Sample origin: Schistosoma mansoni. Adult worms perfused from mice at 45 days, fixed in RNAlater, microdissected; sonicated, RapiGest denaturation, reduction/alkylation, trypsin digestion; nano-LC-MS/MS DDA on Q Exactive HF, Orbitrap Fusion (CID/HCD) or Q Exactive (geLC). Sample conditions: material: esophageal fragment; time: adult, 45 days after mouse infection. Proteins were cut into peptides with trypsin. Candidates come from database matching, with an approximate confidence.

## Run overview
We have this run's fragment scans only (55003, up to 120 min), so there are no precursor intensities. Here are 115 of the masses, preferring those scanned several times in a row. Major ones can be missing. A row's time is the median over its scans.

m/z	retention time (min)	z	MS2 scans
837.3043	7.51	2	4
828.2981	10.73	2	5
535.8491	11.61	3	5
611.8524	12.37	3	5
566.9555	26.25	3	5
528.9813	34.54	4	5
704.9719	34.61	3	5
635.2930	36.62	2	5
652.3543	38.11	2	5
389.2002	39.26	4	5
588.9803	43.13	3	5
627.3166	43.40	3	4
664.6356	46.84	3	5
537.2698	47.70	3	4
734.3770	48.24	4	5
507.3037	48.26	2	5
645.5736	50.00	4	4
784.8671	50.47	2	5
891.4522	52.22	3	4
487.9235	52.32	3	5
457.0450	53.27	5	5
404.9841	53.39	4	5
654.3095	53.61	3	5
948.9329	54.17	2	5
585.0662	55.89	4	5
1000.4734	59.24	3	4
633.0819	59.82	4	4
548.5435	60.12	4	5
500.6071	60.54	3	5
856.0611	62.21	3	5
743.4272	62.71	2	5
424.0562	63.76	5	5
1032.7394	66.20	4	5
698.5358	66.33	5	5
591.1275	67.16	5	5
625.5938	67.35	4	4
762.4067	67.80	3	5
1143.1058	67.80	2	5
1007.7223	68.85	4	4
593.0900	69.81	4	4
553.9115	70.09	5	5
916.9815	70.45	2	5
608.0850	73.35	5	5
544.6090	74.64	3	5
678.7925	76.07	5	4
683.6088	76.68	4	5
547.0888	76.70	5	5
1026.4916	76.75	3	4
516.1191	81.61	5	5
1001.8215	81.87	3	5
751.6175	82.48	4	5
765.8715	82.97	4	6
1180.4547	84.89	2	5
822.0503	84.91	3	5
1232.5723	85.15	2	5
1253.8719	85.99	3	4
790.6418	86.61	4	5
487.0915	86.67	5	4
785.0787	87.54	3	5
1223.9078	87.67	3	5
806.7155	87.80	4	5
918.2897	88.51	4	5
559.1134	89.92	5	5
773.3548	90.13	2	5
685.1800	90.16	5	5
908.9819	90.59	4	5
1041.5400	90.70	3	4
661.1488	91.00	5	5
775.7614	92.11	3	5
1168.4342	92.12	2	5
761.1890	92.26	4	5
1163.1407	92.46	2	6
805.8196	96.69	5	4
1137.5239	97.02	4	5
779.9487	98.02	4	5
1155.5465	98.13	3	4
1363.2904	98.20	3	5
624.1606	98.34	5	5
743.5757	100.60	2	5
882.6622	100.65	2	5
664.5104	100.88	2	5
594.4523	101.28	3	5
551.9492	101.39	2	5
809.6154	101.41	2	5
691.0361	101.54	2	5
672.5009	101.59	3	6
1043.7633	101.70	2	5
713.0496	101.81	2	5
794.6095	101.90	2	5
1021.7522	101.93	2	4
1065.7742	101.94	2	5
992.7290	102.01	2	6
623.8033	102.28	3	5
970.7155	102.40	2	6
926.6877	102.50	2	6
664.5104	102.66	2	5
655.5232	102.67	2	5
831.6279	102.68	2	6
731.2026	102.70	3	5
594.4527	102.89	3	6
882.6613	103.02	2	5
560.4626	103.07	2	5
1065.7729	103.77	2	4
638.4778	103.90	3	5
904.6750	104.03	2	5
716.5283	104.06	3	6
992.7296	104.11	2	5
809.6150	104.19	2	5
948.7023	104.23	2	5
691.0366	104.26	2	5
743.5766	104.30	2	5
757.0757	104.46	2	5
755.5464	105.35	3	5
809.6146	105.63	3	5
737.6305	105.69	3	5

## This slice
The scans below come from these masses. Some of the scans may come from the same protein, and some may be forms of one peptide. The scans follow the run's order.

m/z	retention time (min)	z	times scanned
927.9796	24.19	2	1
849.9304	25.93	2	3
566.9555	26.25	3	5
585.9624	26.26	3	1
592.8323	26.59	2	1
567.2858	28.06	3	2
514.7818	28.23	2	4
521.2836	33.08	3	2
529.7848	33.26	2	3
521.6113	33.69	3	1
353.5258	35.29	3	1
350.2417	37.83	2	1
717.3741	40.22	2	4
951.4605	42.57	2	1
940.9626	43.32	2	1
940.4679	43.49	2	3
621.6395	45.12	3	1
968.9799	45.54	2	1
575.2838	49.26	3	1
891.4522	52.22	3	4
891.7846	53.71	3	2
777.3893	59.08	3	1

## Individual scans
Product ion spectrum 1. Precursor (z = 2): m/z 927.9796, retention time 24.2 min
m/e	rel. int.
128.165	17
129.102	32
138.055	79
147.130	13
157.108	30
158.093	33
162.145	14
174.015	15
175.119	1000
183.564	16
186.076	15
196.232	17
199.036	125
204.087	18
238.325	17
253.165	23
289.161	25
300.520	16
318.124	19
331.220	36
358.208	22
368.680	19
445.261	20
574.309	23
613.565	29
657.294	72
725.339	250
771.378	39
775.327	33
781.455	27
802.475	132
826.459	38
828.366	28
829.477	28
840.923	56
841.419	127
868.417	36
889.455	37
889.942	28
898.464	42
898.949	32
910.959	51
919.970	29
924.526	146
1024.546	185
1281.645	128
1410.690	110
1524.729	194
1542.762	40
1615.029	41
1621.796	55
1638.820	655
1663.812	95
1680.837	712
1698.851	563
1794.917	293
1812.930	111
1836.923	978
Match: RLQQIGVENNEENRR
P(correct): 90%
Source protein: Fructose-bisphosphate aldolase (P53442)
Ions assigned:
y1-H2O: 157.11
y1-NH3: 158.09
y1: 175.12
b2-NH3: 253.17
y2: 331.22
y3: 445.26
y4: 574.31
b14++: 840.92
y14-NH3++: 841.42
b8: 924.53
b11: 1281.65
b12: 1410.69
b13: 1524.73
b14-NH3: 1663.81
b14: 1680.84
y14: 1698.85

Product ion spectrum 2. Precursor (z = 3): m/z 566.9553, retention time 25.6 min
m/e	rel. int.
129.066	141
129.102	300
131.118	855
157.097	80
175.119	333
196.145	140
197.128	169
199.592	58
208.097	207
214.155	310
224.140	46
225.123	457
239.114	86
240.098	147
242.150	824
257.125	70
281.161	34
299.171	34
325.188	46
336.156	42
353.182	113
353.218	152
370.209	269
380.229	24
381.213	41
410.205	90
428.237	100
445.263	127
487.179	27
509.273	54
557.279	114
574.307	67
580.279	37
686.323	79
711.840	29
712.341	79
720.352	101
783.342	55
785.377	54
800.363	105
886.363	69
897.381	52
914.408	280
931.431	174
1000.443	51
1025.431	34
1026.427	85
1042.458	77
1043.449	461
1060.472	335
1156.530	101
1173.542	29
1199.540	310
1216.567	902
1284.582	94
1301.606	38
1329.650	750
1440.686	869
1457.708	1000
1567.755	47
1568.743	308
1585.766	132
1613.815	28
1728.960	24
Compared with scan 1, the neutral mass is about 156.10 Da lighter. Shared peaks include that scan's y1, y3 and y4.
Match: LQQIGVENNEENRR
P(correct): 99%
Source protein: Fructose-bisphosphate aldolase (P53442)
Ions assigned:
int(GV-CO): 129.10
int(GV): 157.10
y1: 175.12
a2: 214.16
b2-H2O: 224.14
b2-NH3: 225.12
b2: 242.15
int(QQ): 257.13
int(QIG): 299.17
b3-NH3: 353.18
b3: 370.21
y3-NH3: 428.24
y3: 445.26
int(ENNE): 487.18
y4-NH3: 557.28
y4: 574.31
y9++: 580.28
y5-NH3: 686.32
y12-H2O++: 720.35
y6-NH3: 800.36
y7-NH3: 914.41
y7: 931.43
y8-H2O: 1042.46
y8-NH3: 1043.45
y8: 1060.47
y10-NH3: 1199.54
y10: 1216.57
y11: 1329.65
y12-NH3: 1440.69
y12: 1457.71
y13-H2O: 1567.76
y13-NH3: 1568.74
y13: 1585.77

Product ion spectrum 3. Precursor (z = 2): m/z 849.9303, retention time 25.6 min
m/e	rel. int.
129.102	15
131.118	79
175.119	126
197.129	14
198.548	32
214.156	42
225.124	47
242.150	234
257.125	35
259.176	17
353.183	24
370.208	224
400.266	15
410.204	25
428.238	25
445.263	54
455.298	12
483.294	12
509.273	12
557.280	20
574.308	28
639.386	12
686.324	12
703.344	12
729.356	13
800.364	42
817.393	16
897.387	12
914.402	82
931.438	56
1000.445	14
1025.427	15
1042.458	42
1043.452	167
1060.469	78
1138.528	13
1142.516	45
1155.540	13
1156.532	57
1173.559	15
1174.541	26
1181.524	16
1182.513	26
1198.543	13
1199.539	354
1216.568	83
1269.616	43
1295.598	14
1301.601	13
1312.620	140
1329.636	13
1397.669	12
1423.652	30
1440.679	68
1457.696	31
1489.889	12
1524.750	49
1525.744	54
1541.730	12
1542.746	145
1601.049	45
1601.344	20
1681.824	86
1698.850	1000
The same neutral mass as scan 2, in a different charge state and at about the same time. The peaks in common include that scan's y1, y3, y4, y7, y8, y10, y11 and y12.
Match: LQQIGVENNEENRR
P(correct): 99%
Source protein: Fructose-bisphosphate aldolase (P53442)
Ions assigned:
y1: 175.12
a2: 214.16
b2-NH3: 225.12
b2: 242.15
int(QQ): 257.13
b3-NH3: 353.18
b3: 370.21
y3-NH3: 428.24
y3: 445.26
a4: 455.30
b4: 483.29
y4-NH3: 557.28
y4: 574.31
b6: 639.39
y5-NH3: 686.32
y5: 703.34
y12++: 729.36
y6-NH3: 800.36
y6: 817.39
y7-NH3: 914.40
y7: 931.44
y8-H2O: 1042.46
y8-NH3: 1043.45
y8: 1060.47
y9-NH3: 1142.52
y10-H2O: 1198.54
y10-NH3: 1199.54
y10: 1216.57
y11-NH3: 1312.62
y11: 1329.64
y12-NH3: 1440.68
y12: 1457.70
b13: 1524.75
b13 isotope: 1525.74
p: 1698.85

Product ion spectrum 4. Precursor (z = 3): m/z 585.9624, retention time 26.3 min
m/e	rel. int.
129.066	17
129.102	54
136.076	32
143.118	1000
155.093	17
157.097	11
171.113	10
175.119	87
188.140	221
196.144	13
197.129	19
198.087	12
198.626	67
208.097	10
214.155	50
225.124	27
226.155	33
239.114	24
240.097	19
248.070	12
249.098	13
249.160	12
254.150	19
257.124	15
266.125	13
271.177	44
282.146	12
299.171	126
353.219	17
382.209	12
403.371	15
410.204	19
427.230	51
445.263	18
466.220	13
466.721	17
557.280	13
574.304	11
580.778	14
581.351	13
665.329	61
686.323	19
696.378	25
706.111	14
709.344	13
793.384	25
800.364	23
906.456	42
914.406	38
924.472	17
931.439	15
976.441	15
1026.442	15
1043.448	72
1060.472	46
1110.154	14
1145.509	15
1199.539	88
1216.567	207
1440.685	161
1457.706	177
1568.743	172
Compared with scan 3, this peptide measures about 57.02 Da heavier. Shared peaks include scan 3's y1, y3, y4, y7, y8, y10 and y12. Shifted by that mass: scan 3's b2 to 299.17, b3 to 427.23.
Match: [Carbamidomethyl]-LQQIGVENNEENRR
P(correct): 75%
Other contenders: another sequence or form 25%
Source protein: Fructose-bisphosphate aldolase (P53442), if the peptide is right
Ions assigned:
int(GV-CO): 129.10
a1: 143.12
int(GV): 157.10
b1: 171.11
y1: 175.12
int(QQ): 257.12
a2: 271.18
b2-NH3: 282.15
b2: 299.17
b3-NH3: 410.20
b3: 427.23
y3: 445.26
y7++: 466.22
y4-NH3: 557.28
y4: 574.30
y11++: 665.33
y5-NH3: 686.32
y13++: 793.38
y6-NH3: 800.36
y7-NH3: 914.41
y7: 931.44
y8-NH3: 1043.45
y8: 1060.47
y10-NH3: 1199.54
y10: 1216.57
y12-NH3: 1440.69
y12: 1457.71
y13-NH3: 1568.74

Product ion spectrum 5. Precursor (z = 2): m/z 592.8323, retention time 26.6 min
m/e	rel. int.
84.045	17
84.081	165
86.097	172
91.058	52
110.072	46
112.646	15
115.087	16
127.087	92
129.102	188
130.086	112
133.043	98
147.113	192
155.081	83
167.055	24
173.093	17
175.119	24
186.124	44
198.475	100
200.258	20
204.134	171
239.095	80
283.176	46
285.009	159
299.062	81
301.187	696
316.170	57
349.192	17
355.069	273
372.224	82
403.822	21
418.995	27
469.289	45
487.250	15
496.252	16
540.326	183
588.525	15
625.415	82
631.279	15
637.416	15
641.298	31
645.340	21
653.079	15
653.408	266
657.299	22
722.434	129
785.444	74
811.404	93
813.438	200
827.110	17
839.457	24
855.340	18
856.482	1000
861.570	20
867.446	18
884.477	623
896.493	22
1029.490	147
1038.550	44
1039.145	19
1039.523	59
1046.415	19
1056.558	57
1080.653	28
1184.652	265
Match: RIAQAIC[Carbamidomethyl]APGK
P(correct): 99%
Source protein: Fructose-bisphosphate aldolase (P53442)
Ions assigned:
Q-NH3 immonium: 84.05
K-NH3 immonium: 84.08
L/I immonium: 86.10
int(PG-CO): 127.09
y1-H2O: 129.10
y1-NH3: 130.09
C(cam) immonium: 133.04
y1: 147.11
int(PG): 155.08
y2-H2O: 186.12
y2: 204.13
y3-H2O: 283.18
y3: 301.19
y4: 372.22
b4: 469.29
b5: 540.33
a6: 625.42
y6: 645.34
b6: 653.41
a7: 785.44
b7: 813.44
a8: 856.48
b8-NH3: 867.45
b8: 884.48
b10: 1038.55
p: 1184.65

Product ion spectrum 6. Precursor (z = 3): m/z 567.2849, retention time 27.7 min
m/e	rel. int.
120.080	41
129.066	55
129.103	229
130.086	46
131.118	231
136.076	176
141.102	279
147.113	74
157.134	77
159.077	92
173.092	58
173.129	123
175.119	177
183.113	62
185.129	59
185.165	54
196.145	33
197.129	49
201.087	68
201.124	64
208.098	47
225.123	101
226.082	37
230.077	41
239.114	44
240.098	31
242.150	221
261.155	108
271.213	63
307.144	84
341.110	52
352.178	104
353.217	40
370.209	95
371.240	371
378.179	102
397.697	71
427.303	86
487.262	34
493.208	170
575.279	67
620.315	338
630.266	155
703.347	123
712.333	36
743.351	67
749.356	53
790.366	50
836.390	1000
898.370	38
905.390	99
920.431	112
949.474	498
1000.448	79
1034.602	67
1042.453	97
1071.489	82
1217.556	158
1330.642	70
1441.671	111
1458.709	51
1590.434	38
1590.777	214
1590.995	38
Compared with scan 3, this peptide measures about 0.99 Da heavier. Shared peaks include scan 3's b2, b3, y1 and y5. Moved by the same mass: scan 3's y10 to 1217.56, y11 to 1330.64, y12 to 1458.71.
Match: LQQIGVENN[Deamidated]EENRR
P(correct): 65%
Other contenders: LQQIGVEN[Deamidated]NEENRR 5%; another sequence or form 30%
The fragments leave the site open.
Source protein: Fructose-bisphosphate aldolase (P53442), if the peptide is right
Ions assigned for the first candidate:
y1: 175.12
b2-NH3: 225.12
b2: 242.15
y5++: 352.18
b3: 370.21
y5: 703.35
y10: 1217.56
y11: 1330.64
y12-NH3: 1441.67
y12: 1458.71

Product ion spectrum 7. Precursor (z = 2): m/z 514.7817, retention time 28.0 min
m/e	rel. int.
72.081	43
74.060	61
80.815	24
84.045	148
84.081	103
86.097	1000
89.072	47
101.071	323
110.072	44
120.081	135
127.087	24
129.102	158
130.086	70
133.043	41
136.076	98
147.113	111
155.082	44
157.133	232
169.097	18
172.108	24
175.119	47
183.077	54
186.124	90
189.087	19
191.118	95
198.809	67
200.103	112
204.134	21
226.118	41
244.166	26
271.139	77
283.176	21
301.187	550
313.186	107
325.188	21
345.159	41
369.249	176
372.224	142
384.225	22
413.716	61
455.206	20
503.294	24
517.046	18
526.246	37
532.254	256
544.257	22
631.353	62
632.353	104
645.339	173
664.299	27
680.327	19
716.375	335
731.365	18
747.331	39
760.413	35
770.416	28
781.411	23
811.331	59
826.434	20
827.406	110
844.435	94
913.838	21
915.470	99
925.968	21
Relative to scan 5, this peptide measures about 156.10 Da lighter. Shared peaks include scan 5's y1, y2, y3, y4 and y6. Shifted by that mass: scan 5's b4 to 313.19 (b3 here), b5 to 384.23 (b4 here).
Match: IAQAIC[Carbamidomethyl]APGK
P(correct): 99%
Source protein: Fructose-bisphosphate aldolase (P53442)
Ions assigned:
Q-NH3 immonium: 84.05
K-NH3 immonium: 84.08
L/I immonium: 86.10
Q immonium: 101.07
int(PG-CO): 127.09
y1-H2O: 129.10
y1-NH3: 130.09
C(cam) immonium: 133.04
y1: 147.11
int(PG): 155.08
a2: 157.13
int(AP): 169.10
int(AQ-CO): 172.11
y2-H2O: 186.12
int(AQ): 200.10
y2: 204.13
int(APG): 226.12
int(AQA): 271.14
y3-H2O: 283.18
y3: 301.19
b3: 313.19
int(AIC[Carbamidomethyl]): 345.16
y4: 372.22
b4: 384.23
y5: 532.25
y6: 645.34
y7: 716.38
y8-NH3: 827.41
y8: 844.44
y9: 915.47

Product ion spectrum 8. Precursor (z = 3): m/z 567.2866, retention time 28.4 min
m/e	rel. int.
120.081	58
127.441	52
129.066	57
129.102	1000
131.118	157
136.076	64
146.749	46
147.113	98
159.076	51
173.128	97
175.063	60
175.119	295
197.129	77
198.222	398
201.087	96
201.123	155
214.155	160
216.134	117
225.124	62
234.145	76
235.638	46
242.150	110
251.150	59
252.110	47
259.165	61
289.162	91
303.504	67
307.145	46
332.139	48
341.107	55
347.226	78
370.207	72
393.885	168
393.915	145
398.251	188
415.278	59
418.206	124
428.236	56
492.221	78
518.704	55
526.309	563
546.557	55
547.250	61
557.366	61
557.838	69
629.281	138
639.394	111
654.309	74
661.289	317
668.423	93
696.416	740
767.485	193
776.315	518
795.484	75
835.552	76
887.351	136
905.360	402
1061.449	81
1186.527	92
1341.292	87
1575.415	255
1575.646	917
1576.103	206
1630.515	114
Match: RLQQIGVEN[Deamidated]NEENR
P(correct): 98%
Source protein: Fructose-bisphosphate aldolase (P53442)
Ions assigned:
y1: 175.12
y2: 289.16
int(LQQ): 370.21
b3: 398.25
y3: 418.21
b4: 526.31
y4: 547.25
b5: 639.39
y5: 661.29
a6: 668.42
b6: 696.42
a7: 767.49
y6: 776.32
b7: 795.48
y7-H2O: 887.35
y7: 905.36
y9: 1061.45

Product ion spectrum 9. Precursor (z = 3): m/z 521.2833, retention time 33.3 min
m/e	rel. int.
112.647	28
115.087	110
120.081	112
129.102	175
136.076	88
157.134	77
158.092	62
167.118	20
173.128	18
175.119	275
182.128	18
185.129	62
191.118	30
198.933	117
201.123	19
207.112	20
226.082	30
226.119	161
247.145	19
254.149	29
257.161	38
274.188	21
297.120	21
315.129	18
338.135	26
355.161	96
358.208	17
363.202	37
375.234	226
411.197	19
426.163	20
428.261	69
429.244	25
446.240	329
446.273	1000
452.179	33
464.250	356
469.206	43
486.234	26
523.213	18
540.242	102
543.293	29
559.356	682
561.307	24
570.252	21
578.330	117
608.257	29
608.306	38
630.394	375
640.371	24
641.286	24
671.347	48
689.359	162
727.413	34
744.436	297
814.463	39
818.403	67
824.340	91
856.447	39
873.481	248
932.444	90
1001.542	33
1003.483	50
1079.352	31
Match: KAYTPQENALATVR
P(correct): 99%
Source protein: Fructose-bisphosphate aldolase (P53442)
Ions assigned:
Y immonium: 136.08
int(AL-CO): 157.13
y1-NH3: 158.09
int(TV-CO): 173.13
y1: 175.12
b2-H2O: 182.13
int(AL): 185.13
int(TV): 201.12
int(PQ): 226.12
y2-NH3: 257.16
y2: 274.19
int(ENA-H2O): 297.12
int(ENA): 315.13
int(PQE): 355.16
y3-NH3: 358.21
b3: 363.20
y3: 375.23
y4-H2O: 428.26
y4-NH3: 429.24
b4-H2O: 446.24
y4: 446.27
b4: 464.25
int(PQEN): 469.21
int(PQENA): 540.24
b5-H2O: 543.29
y5: 559.36
b5: 561.31
y6: 630.39
b6-H2O: 671.35
b6: 689.36
y7-NH3: 727.41
y7: 744.44
b7: 818.40
y8-NH3: 856.45
y8: 873.48
b8: 932.44
y9: 1001.54
b9: 1003.48

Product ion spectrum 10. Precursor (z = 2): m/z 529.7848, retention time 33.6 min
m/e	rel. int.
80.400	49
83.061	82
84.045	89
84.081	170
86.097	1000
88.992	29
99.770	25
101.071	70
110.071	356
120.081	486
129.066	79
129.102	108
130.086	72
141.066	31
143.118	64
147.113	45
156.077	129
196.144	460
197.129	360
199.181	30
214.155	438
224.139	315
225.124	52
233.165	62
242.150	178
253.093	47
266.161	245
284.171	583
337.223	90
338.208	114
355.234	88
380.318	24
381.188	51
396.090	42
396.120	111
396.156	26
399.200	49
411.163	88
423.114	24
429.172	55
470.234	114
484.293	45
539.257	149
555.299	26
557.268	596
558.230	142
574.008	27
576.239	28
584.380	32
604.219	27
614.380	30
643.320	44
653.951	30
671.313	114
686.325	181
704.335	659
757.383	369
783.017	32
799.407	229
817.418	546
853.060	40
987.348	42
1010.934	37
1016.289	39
Match: QLLFSADHK
P(correct): 99%
Source protein: Fructose-bisphosphate aldolase (P53442)
Ions assigned:
Q-NH3 immonium: 84.05
K-NH3 immonium: 84.08
L/I immonium: 86.10
a1: 101.07
H immonium: 110.07
F immonium: 120.08
y1-H2O: 129.10
y1-NH3: 130.09
y1: 147.11
a2: 214.16
b2-H2O: 224.14
b2-NH3: 225.12
b2: 242.15
int(DH): 253.09
y2-H2O: 266.16
y2: 284.17
b3-H2O: 337.22
b3-NH3: 338.21
b3: 355.23
y3-H2O: 381.19
y3: 399.20
int(SADH): 411.16
y4: 470.23
b4-H2O: 484.29
y5-H2O: 539.26
y5: 557.27
y6-H2O: 686.33
y6: 704.34
b7-H2O: 757.38
y7-H2O: 799.41
y7: 817.42

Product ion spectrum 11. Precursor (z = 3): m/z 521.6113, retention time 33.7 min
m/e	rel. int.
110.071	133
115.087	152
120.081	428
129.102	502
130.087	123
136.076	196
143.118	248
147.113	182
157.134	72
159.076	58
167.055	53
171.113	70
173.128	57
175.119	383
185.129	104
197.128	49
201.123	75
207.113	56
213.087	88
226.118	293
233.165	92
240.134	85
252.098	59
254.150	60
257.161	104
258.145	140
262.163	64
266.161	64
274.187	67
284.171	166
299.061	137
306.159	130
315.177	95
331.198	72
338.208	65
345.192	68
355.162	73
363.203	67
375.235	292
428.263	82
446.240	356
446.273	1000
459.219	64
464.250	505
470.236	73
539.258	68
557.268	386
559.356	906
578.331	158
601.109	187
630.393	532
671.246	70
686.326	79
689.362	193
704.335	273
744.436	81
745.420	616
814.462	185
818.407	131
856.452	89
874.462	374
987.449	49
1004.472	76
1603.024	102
Against scan 9, the neutral mass is about 0.98 Da heavier. The peaks in common include that scan's b6, b7, y1, y2, y3, y4, y5 and y6. Moved by the same mass: scan 9's b9 to 1004.47, y7 to 745.42, y8 to 874.46.
Match: KAYTPQEN[Deamidated]ALATVR
P(correct): 99%
Source protein: Fructose-bisphosphate aldolase (P53442)
Ions assigned:
Y immonium: 136.08
int(AL-CO): 157.13
int(TV-CO): 173.13
y1: 175.12
int(AL): 185.13
int(TV): 201.12
int(PQ): 226.12
y2-NH3: 257.16
y2: 274.19
b3-H2O: 345.19
int(PQE): 355.16
b3: 363.20
y3: 375.24
y4-H2O: 428.26
b4-H2O: 446.24
y4: 446.27
b4: 464.25
y5: 559.36
y6: 630.39
b6: 689.36
y7: 745.42
b7: 818.41
y8-H2O: 856.45
y8: 874.46
b9-NH3: 987.45
b9: 1004.47

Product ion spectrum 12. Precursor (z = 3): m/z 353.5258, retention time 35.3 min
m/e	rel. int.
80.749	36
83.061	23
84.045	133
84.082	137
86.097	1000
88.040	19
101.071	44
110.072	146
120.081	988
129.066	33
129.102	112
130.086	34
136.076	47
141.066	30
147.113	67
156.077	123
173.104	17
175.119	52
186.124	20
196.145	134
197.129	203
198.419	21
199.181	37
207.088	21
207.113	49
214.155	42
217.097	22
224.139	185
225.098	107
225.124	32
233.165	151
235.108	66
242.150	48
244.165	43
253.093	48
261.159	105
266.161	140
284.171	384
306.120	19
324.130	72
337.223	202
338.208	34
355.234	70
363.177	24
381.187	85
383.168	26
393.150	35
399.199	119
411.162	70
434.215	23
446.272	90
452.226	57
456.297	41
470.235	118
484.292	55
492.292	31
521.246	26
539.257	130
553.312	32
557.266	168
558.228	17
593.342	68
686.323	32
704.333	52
Same neutral mass as scan 10, at another charge, but 2 min later. Recurring here: scan 10's b2, b3, y1, y2, y3, y4, y5 and y6.
Match: QLLFSADHK
P(correct): 99%
Source protein: Fructose-bisphosphate aldolase (P53442)
Ions assigned:
Q-NH3 immonium: 84.05
K-NH3 immonium: 84.08
L/I immonium: 86.10
D immonium: 88.04
a1: 101.07
H immonium: 110.07
F immonium: 120.08
y1-H2O: 129.10
y1-NH3: 130.09
y1: 147.11
int(FS-CO): 207.11
a2: 214.16
int(FS-H2O): 217.10
b2-H2O: 224.14
int(DH-CO): 225.10
b2-NH3: 225.12
int(LF-CO): 233.17
int(FS): 235.11
b2: 242.15
int(DH): 253.09
int(LF): 261.16
y2-H2O: 266.16
y2: 284.17
int(ADH): 324.13
b3-H2O: 337.22
b3-NH3: 338.21
b3: 355.23
y3-H2O: 381.19
y3: 399.20
int(SADH): 411.16
y4-H2O: 452.23
y4: 470.24
b4-H2O: 484.29
y5-H2O: 539.26
y5: 557.27
y6-H2O: 686.32
y6: 704.33

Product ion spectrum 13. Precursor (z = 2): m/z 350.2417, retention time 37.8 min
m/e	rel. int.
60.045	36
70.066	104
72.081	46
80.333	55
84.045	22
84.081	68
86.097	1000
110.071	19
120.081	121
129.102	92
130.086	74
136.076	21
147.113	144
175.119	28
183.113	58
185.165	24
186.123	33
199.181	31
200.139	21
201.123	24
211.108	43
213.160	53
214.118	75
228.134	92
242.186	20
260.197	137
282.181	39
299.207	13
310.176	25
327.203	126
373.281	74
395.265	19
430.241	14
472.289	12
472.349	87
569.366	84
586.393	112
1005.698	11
Match: GVVAILK
P(correct): 65%
Other contenders: GVAVILK 20%; another sequence or form 15%
The peaks leave doubt about the order of one residue pair.
Source protein: Fibronectin type-III domain-containing protein (A0A3Q0KKZ9), if the peptide is right
Ions assigned for the first candidate:
V immonium: 72.08
K-NH3 immonium: 84.08
L/I immonium: 86.10
a2: 129.10
y1-NH3: 130.09
y1: 147.11
y2-H2O: 242.19
y2: 260.20
a4: 299.21
b4: 327.20
y3: 373.28

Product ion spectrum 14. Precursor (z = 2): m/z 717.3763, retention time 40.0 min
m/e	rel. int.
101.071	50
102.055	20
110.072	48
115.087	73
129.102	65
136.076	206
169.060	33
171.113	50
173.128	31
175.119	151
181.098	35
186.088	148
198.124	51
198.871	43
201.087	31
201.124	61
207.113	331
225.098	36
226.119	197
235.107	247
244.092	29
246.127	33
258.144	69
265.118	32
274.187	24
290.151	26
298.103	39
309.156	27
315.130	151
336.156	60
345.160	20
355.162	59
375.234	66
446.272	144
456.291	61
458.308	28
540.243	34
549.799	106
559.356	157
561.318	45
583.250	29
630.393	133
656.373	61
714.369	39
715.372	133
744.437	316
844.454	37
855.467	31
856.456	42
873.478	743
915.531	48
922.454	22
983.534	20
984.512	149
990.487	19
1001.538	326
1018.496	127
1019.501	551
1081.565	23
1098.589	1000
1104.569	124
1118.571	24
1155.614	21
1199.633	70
Compared with scan 9, this peptide measures about 128.09 Da lighter. The peaks in common include that scan's y2, y3, y4, y5, y6, y7, y8 and y9. Shifted by that mass: that scan's b3 to 235.11 (b2 here), b4 to 336.16 (b3 here).
Match: AYTPQENALATVR
P(correct): 99%
Source protein: Fructose-bisphosphate aldolase (P53442)
Ions assigned:
Q immonium: 101.07
E immonium: 102.06
Y immonium: 136.08
int(TV-CO): 173.13
y1: 175.12
int(NA): 186.09
int(PQ-CO): 198.12
int(TV): 201.12
a2: 207.11
int(PQ): 226.12
b2: 235.11
int(EN): 244.09
int(YT): 265.12
y2: 274.19
int(ENA): 315.13
b3: 336.16
int(PQE): 355.16
y3: 375.23
y4: 446.27
int(PQENA): 540.24
y10++: 549.80
y5: 559.36
y6: 630.39
y7: 744.44
y8-H2O: 855.47
y8-NH3: 856.46
y8: 873.48
y9-H2O: 983.53
y9-NH3: 984.51
y9: 1001.54
y10-NH3: 1081.57
y10: 1098.59
y11: 1199.63

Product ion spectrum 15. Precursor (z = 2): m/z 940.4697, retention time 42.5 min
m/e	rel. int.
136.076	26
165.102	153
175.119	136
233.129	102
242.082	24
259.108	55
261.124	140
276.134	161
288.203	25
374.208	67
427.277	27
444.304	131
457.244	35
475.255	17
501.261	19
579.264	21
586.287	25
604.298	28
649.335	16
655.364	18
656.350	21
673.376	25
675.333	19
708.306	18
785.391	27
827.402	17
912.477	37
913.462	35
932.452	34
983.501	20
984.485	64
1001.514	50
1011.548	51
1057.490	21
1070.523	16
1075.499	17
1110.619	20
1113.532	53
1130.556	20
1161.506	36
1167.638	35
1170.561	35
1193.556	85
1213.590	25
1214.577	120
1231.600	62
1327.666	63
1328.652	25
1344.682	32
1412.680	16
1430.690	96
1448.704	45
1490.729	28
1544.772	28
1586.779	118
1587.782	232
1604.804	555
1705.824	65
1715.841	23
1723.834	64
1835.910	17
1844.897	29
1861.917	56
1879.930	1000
Match: FQPYLTEAQENDLRR
P(correct): 99%
Source protein: Fructose-bisphosphate aldolase (P53442)
Ions assigned:
Y immonium: 136.08
y1: 175.12
int(PY-CO): 233.13
b2-NH3: 259.11
int(PY): 261.12
b2: 276.13
int(PYL): 374.21
y3-NH3: 427.28
y3: 444.30
int(PYLT): 475.26
y8++: 501.26
int(PYLTE): 604.30
b5: 649.34
y5-H2O: 655.36
y5-NH3: 656.35
y5: 673.38
int(PYLTEA): 675.33
y6-NH3: 785.39
b8-H2O: 932.45
y8-H2O: 983.50
y8-NH3: 984.49
y8: 1001.51
y9-NH3: 1113.53
y9: 1130.56
y10-H2O: 1213.59
y10-NH3: 1214.58
y10: 1231.60
y11-NH3: 1327.67
y11: 1344.68
y12-NH3: 1490.73
y13-NH3: 1587.78
y13: 1604.80
b14: 1705.82
y14-NH3: 1715.84
p: 1879.93

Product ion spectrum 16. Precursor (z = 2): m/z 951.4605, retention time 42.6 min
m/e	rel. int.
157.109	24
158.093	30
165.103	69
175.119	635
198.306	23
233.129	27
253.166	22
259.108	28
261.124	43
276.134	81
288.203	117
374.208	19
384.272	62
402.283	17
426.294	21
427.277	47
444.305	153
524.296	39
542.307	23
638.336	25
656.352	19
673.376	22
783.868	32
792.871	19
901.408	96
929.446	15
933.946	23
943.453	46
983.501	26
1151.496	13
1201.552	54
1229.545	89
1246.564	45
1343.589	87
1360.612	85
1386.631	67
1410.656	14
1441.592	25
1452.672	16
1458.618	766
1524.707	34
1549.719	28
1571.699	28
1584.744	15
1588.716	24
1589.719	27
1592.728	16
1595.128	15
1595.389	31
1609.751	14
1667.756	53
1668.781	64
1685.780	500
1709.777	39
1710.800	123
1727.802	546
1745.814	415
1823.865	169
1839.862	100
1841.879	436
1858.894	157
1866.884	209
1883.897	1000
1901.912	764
Compared with scan 15, the neutral mass is about 21.98 Da heavier. Shared peaks include scan 15's b2, y1, y3 and y5. Moved by the same mass: scan 15's b14 to 1727.80.
Match: FQPYLTEAQENDLRR with a sodium ion in place of a proton (+21.982 Da); the site is not settled
P(correct): 90%
Source protein: Fructose-bisphosphate aldolase (P53442)
Ions assigned:
y1-H2O: 157.11
y1-NH3: 158.09
y1: 175.12
b2-NH3: 259.11
b2: 276.13
int(PYL): 374.21
y3-H2O: 426.29
y3-NH3: 427.28
y3: 444.31
y4-NH3: 542.31
y5-NH3: 656.35
y5: 673.38
b7: 901.41
y8-H2O: 983.50
a10: 1201.55
b10: 1229.55
b11: 1343.59
b12-NH3: 1441.59
b12: 1458.62
b13: 1571.70
y13-NH3: 1609.75
b14-H2O: 1709.78
b14: 1727.80
p: 1901.91

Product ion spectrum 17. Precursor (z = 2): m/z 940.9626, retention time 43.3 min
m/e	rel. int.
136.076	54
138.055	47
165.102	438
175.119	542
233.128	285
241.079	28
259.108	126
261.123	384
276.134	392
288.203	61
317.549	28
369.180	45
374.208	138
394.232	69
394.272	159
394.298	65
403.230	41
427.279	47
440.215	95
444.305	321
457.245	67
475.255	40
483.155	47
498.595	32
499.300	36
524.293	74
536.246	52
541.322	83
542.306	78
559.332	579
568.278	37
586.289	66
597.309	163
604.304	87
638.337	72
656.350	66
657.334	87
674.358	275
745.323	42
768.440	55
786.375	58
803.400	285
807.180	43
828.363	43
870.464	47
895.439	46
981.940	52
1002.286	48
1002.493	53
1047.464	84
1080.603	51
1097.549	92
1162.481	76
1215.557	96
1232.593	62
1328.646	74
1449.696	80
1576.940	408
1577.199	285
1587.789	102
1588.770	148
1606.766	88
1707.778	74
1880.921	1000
Against scan 15, the neutral mass is about 0.99 Da heavier. Recurring here: scan 15's b2, y1 and y3. Shifted by that mass: that scan's y5 to 674.36, y8 to 1002.49, y10 to 1232.59.
Match: FQPYLTEAQEN[Deamidated]DLRR
P(correct): 99%
Source protein: Fructose-bisphosphate aldolase (P53442)
Ions assigned:
Y immonium: 136.08
y1: 175.12
int(PY-CO): 233.13
b2-NH3: 259.11
int(PY): 261.12
b2: 276.13
int(PYL): 374.21
y3-NH3: 427.28
y3: 444.31
int(PYLT): 475.26
b4: 536.25
y4-H2O: 541.32
y4-NH3: 542.31
y4: 559.33
y5-H2O: 656.35
y5-NH3: 657.33
y5: 674.36
y6-NH3: 786.38
y6: 803.40
y8: 1002.49
y10-NH3: 1215.56
y10: 1232.59
y11-NH3: 1328.65
y13-H2O: 1587.79
y13-NH3: 1588.77
p: 1880.92

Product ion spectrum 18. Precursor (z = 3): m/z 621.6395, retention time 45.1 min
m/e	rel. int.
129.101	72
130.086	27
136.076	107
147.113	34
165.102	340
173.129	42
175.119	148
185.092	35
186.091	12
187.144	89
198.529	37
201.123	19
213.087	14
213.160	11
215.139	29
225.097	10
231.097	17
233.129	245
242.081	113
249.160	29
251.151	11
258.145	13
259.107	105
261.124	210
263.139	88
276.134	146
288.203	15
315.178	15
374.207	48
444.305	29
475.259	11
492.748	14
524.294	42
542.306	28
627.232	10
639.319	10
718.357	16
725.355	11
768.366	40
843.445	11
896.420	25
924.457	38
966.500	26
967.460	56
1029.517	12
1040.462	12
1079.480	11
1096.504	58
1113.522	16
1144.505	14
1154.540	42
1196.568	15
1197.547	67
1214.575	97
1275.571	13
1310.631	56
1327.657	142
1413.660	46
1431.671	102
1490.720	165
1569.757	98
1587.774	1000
Relative to scan 15, the neutral mass is about 17.03 Da lighter. Recurring here: that scan's b2, y1 and y3. Shifted by that mass, divided by the ion's charge: scan 15's y8++ to 492.75, y9 to 1113.52, y10 to 1214.58, y11 to 1327.66, y13 to 1587.77.
Match: FQPYLTEAQEN[Ammonia-loss]DLRR
P(correct): 70%
Other contenders: another sequence or form 30%
Source protein: Fructose-bisphosphate aldolase (P53442), if the peptide is right
Ions assigned:
Y immonium: 136.08
y1: 175.12
int(LT-CO): 187.14
int(TE-H2O): 213.09
int(LT): 215.14
int(TE): 231.10
int(PY-CO): 233.13
b2-NH3: 259.11
int(PY): 261.12
b2: 276.13
int(PYL): 374.21
y3: 444.31
y8++: 492.75
y4-NH3: 542.31
y5-NH3: 639.32
y6-NH3: 768.37
y7-NH3: 896.42
y8-NH3: 967.46
y9-NH3: 1096.50
y9: 1113.52
y10-H2O: 1196.57
y10-NH3: 1197.55
y10: 1214.58
y11-NH3: 1310.63
y11: 1327.66
y12: 1490.72
y13-H2O: 1569.76
y13: 1587.77

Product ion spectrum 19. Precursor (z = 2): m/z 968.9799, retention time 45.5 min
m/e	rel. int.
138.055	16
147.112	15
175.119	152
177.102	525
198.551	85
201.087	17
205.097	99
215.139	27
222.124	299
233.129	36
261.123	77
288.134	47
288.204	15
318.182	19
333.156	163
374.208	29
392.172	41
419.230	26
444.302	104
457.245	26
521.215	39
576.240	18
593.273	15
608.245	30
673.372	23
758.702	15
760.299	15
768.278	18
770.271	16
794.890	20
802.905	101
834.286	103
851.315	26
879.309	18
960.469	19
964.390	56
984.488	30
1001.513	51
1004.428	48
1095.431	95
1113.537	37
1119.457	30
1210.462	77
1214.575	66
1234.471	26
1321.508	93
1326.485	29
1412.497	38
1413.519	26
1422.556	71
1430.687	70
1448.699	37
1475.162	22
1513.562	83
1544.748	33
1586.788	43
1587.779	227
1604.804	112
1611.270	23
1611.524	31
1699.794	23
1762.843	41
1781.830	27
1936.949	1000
Against scan 15, this peptide measures about 57.02 Da heavier. Shared peaks include that scan's y1, y3, y5, y8 and y13. Moved by the same mass: that scan's b2 to 333.16, b14 to 1762.84.
Match: [Carbamidomethyl]-FQPYLTEAQENDLRR
P(correct): 90%
Source protein: Fructose-bisphosphate aldolase (P53442)
Ions assigned:
y1: 175.12
a1: 177.10
b1: 205.10
b2: 333.16
int(PYL): 374.21
y3: 444.30
b4-NH3: 576.24
b4: 593.27
y5: 673.37
y13++: 802.91
p-NH3++: 960.47
y8-NH3: 984.49
y8: 1001.51
y9-NH3: 1113.54
y10-NH3: 1214.58
y13-H2O: 1586.79
y13-NH3: 1587.78
y13: 1604.80
b14: 1762.84
p: 1936.95

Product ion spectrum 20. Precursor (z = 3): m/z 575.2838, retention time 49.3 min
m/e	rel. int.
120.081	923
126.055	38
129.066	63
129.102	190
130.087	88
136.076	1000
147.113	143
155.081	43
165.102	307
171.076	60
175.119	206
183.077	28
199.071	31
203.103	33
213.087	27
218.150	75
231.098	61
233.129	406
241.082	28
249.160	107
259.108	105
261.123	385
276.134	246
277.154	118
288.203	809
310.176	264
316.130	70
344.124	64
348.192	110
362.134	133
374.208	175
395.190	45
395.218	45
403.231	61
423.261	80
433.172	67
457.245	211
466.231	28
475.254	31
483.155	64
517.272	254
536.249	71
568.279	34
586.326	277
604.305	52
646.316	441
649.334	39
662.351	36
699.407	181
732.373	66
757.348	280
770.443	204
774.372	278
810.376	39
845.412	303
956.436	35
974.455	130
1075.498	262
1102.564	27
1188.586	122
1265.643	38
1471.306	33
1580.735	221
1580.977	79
Relative to scan 15, the neutral mass is about 156.10 Da lighter. Recurring here: scan 15's b2, b5 and y1. Shifted by that mass: scan 15's y3 to 288.20 (y2 here), y5 to 517.27 (y4 here), y8 to 845.41 (y7 here), y9 to 974.46 (y8 here), y10 to 1075.50 (y9 here).
Match: FQPYLTEAQENDLR
P(correct): 99%
Source protein: Fructose-bisphosphate aldolase (P53442)
Ions assigned:
F immonium: 120.08
Y immonium: 136.08
y1: 175.12
int(TE-CO): 203.10
int(TE-H2O): 213.09
int(TE): 231.10
int(PY-CO): 233.13
int(YL-CO): 249.16
b2-NH3: 259.11
int(PY): 261.12
b2: 276.13
int(YL): 277.15
y2: 288.20
int(PYL): 374.21
y3: 403.23
int(PYLT): 475.25
y4: 517.27
b4: 536.25
y5: 646.32
b5: 649.33
b6-H2O: 732.37
y6-NH3: 757.35
y6: 774.37
y7: 845.41
y8-H2O: 956.44
y8: 974.46
y9: 1075.50
y10: 1188.59
Probable second peptide in the scan: ESYAIYIYK/2 at m/z 575.30, with y1 147.11, y2 310.18, y3 423.26, y4 586.33, y5 699.41, y6 770.44

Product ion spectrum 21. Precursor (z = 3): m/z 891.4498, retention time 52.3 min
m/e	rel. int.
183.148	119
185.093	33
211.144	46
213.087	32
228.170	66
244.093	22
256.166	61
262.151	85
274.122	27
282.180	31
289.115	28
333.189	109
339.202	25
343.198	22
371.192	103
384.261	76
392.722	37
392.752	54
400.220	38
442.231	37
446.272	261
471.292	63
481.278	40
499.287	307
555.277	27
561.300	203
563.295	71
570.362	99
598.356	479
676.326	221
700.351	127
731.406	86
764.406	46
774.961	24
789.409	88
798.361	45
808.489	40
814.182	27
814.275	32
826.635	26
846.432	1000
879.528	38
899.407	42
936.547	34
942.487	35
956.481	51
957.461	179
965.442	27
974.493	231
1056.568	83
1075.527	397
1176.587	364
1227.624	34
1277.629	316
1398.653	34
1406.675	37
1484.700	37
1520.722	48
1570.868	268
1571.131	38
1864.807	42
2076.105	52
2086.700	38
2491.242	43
Match: VDKGVVPLAGTDNETTTQGLDDLASR
P(correct): 98%
Source protein: Fructose-bisphosphate aldolase (P53442)
Ions assigned:
int(PL-CO): 183.15
int(PL): 211.14
int(NE): 244.09
int(GVV): 256.17
y2: 262.15
int(PLA): 282.18
y3: 333.19
b7-H2O++: 339.20
b3: 343.20
int(KGVV): 384.26
b4: 400.22
y4: 446.27
a5: 471.29
b5-H2O: 481.28
b5: 499.29
int(PLAGTD): 555.28
y5: 561.30
a6: 570.36
b6: 598.36
y6: 676.33
y7: 789.41
b8: 808.49
y8: 846.43
b9: 879.53
b10: 936.55
y9-H2O: 956.48
y9-NH3: 957.46
y9: 974.49
y10: 1075.53
y11: 1176.59
y12: 1277.63
y13: 1406.68
y14: 1520.72

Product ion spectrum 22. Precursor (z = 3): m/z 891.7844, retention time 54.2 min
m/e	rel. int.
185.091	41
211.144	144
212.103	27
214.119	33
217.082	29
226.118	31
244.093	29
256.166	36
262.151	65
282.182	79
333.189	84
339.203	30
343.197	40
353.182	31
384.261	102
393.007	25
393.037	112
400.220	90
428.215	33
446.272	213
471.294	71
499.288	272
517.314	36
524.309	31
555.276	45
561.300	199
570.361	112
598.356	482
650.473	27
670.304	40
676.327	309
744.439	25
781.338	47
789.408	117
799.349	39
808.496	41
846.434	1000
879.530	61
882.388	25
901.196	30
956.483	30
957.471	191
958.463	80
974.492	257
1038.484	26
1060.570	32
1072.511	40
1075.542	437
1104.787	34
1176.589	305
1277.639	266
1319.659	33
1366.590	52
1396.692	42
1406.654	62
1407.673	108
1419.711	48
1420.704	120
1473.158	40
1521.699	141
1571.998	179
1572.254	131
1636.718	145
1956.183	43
Compared with scan 21, this peptide measures about 1.00 Da heavier. Recurring here: scan 21's y5, y6, y7, y8, y9, y10, y11 and y12. Shifted by that mass: that scan's y14 to 1521.70.
Match: VDKGVVPLAGTDN[Deamidated]ETTTQGLDDLASR
P(correct): 85%
Other contenders: another sequence or form 15%
Source protein: Fructose-bisphosphate aldolase (P53442)
Ions assigned:
int(PL): 211.14
int(TD): 217.08
int(GVV): 256.17
y2: 262.15
int(PLA): 282.18
y3: 333.19
b7-H2O++: 339.20
b3: 343.20
int(KGVV): 384.26
b4: 400.22
y4: 446.27
a5: 471.29
b5: 499.29
int(PLAGTD): 555.28
y5: 561.30
a6: 570.36
b6: 598.36
y6: 676.33
y7: 789.41
b8: 808.50
y8: 846.43
b9: 879.53
y9-H2O: 956.48
y9-NH3: 957.47
y9: 974.49
y20++: 1038.48
y10: 1075.54
y11: 1176.59
y12: 1277.64
b14: 1396.69
y14: 1521.70
y15: 1636.72

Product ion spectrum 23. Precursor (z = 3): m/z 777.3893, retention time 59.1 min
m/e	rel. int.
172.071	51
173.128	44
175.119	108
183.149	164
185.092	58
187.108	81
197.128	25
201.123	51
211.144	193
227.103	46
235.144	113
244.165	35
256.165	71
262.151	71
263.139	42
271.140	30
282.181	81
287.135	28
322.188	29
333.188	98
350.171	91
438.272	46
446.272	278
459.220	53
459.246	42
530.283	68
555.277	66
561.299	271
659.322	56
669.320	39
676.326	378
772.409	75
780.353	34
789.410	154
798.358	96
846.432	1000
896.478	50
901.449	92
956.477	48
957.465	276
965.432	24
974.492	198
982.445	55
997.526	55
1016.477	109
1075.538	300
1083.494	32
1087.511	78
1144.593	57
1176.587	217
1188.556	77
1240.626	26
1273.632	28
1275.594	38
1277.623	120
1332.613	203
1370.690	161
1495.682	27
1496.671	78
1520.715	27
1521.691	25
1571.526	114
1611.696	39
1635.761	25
Compared with scan 21, this peptide measures about 342.18 Da lighter. Recurring here: scan 21's y6, y7, y8, y9, y10, y11, y12 and y14.
Match: GVVPLAGTDNETTTQGLDDLASR
P(correct): 99%
Source protein: Fructose-bisphosphate aldolase (P53442)
Ions assigned:
y1: 175.12
int(PL-CO): 183.15
int(VP): 197.13
int(PL): 211.14
b3: 256.17
y2: 262.15
int(PLA): 282.18
int(TQG): 287.14
y3: 333.19
y4: 446.27
int(PLAGTD): 555.28
y5: 561.30
y6: 676.33
y7: 789.41
y8: 846.43
y9-H2O: 956.48
y9-NH3: 957.47
y9: 974.49
y10: 1075.54
y11: 1176.59
y12: 1277.62
y14: 1520.72
Probable second peptide in the scan: SVYVGNVDYGSTADELEAHFR/3 at m/z 777.03, with b2 187.11, y2 322.19, b3 350.17, y3 459.25, y4 530.28, y5 659.32, y6 772.41, y7 901.45, y8 1016.48, y9 1087.51, y11 1275.59, y12 1332.61, y13 1495.68

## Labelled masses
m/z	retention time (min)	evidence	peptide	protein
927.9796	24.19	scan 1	RLQQIGVENNEENRR	Fructose-bisphosphate aldolase (P53442)
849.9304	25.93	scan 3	LQQIGVENNEENRR	Fructose-bisphosphate aldolase (P53442)
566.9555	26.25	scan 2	LQQIGVENNEENRR	Fructose-bisphosphate aldolase (P53442)
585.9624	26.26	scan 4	[Carbamidomethyl]-LQQIGVENNEENRR (uncertain)	Fructose-bisphosphate aldolase (P53442), if the peptide is right
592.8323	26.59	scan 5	RIAQAIC[Carbamidomethyl]APGK	Fructose-bisphosphate aldolase (P53442)
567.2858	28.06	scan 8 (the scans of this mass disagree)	RLQQIGVEN[Deamidated]NEENR	Fructose-bisphosphate aldolase (P53442)
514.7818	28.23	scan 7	IAQAIC[Carbamidomethyl]APGK	Fructose-bisphosphate aldolase (P53442)
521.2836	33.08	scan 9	KAYTPQENALATVR	Fructose-bisphosphate aldolase (P53442)
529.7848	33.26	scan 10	QLLFSADHK	Fructose-bisphosphate aldolase (P53442)
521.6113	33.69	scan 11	KAYTPQEN[Deamidated]ALATVR	Fructose-bisphosphate aldolase (P53442)
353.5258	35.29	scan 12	QLLFSADHK	Fructose-bisphosphate aldolase (P53442)
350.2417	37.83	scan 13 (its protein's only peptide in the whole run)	GVVAILK (uncertain)	Fibronectin type-III domain-containing protein (A0A3Q0KKZ9), if the peptide is right (rests on one peptide)
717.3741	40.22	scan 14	AYTPQENALATVR	Fructose-bisphosphate aldolase (P53442)
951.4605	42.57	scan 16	FQPYLTEAQENDLRR with a sodium ion in place of a proton (+21.982 Da) (unlocalised)	Fructose-bisphosphate aldolase (P53442)
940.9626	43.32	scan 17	FQPYLTEAQEN[Deamidated]DLRR	Fructose-bisphosphate aldolase (P53442)
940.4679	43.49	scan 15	FQPYLTEAQENDLRR	Fructose-bisphosphate aldolase (P53442)
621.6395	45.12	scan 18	FQPYLTEAQEN[Ammonia-loss]DLRR (uncertain)	Fructose-bisphosphate aldolase (P53442), if the peptide is right
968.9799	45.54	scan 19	[Carbamidomethyl]-FQPYLTEAQENDLRR	Fructose-bisphosphate aldolase (P53442)
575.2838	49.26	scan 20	FQPYLTEAQENDLR	Fructose-bisphosphate aldolase (P53442)
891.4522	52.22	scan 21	VDKGVVPLAGTDNETTTQGLDDLASR	Fructose-bisphosphate aldolase (P53442)
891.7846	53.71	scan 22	VDKGVVPLAGTDN[Deamidated]ETTTQGLDDLASR	Fructose-bisphosphate aldolase (P53442)
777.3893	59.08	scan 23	GVVPLAGTDNETTTQGLDDLASR	Fructose-bisphosphate aldolase (P53442)

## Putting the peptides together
- Scans 1, 2, 3, 5, 7, 8, 9, 10, 11, 12, 14, 15, 16, 17, 19, 20, 21, 22 and 23: 12 peptides of Fructose-bisphosphate aldolase (P53442). These scans cover residues 4-28, 43-57, 61-69, 109-134 and 242-255 of its 363 residues. Scans 4, 6 and 18 may belong here too.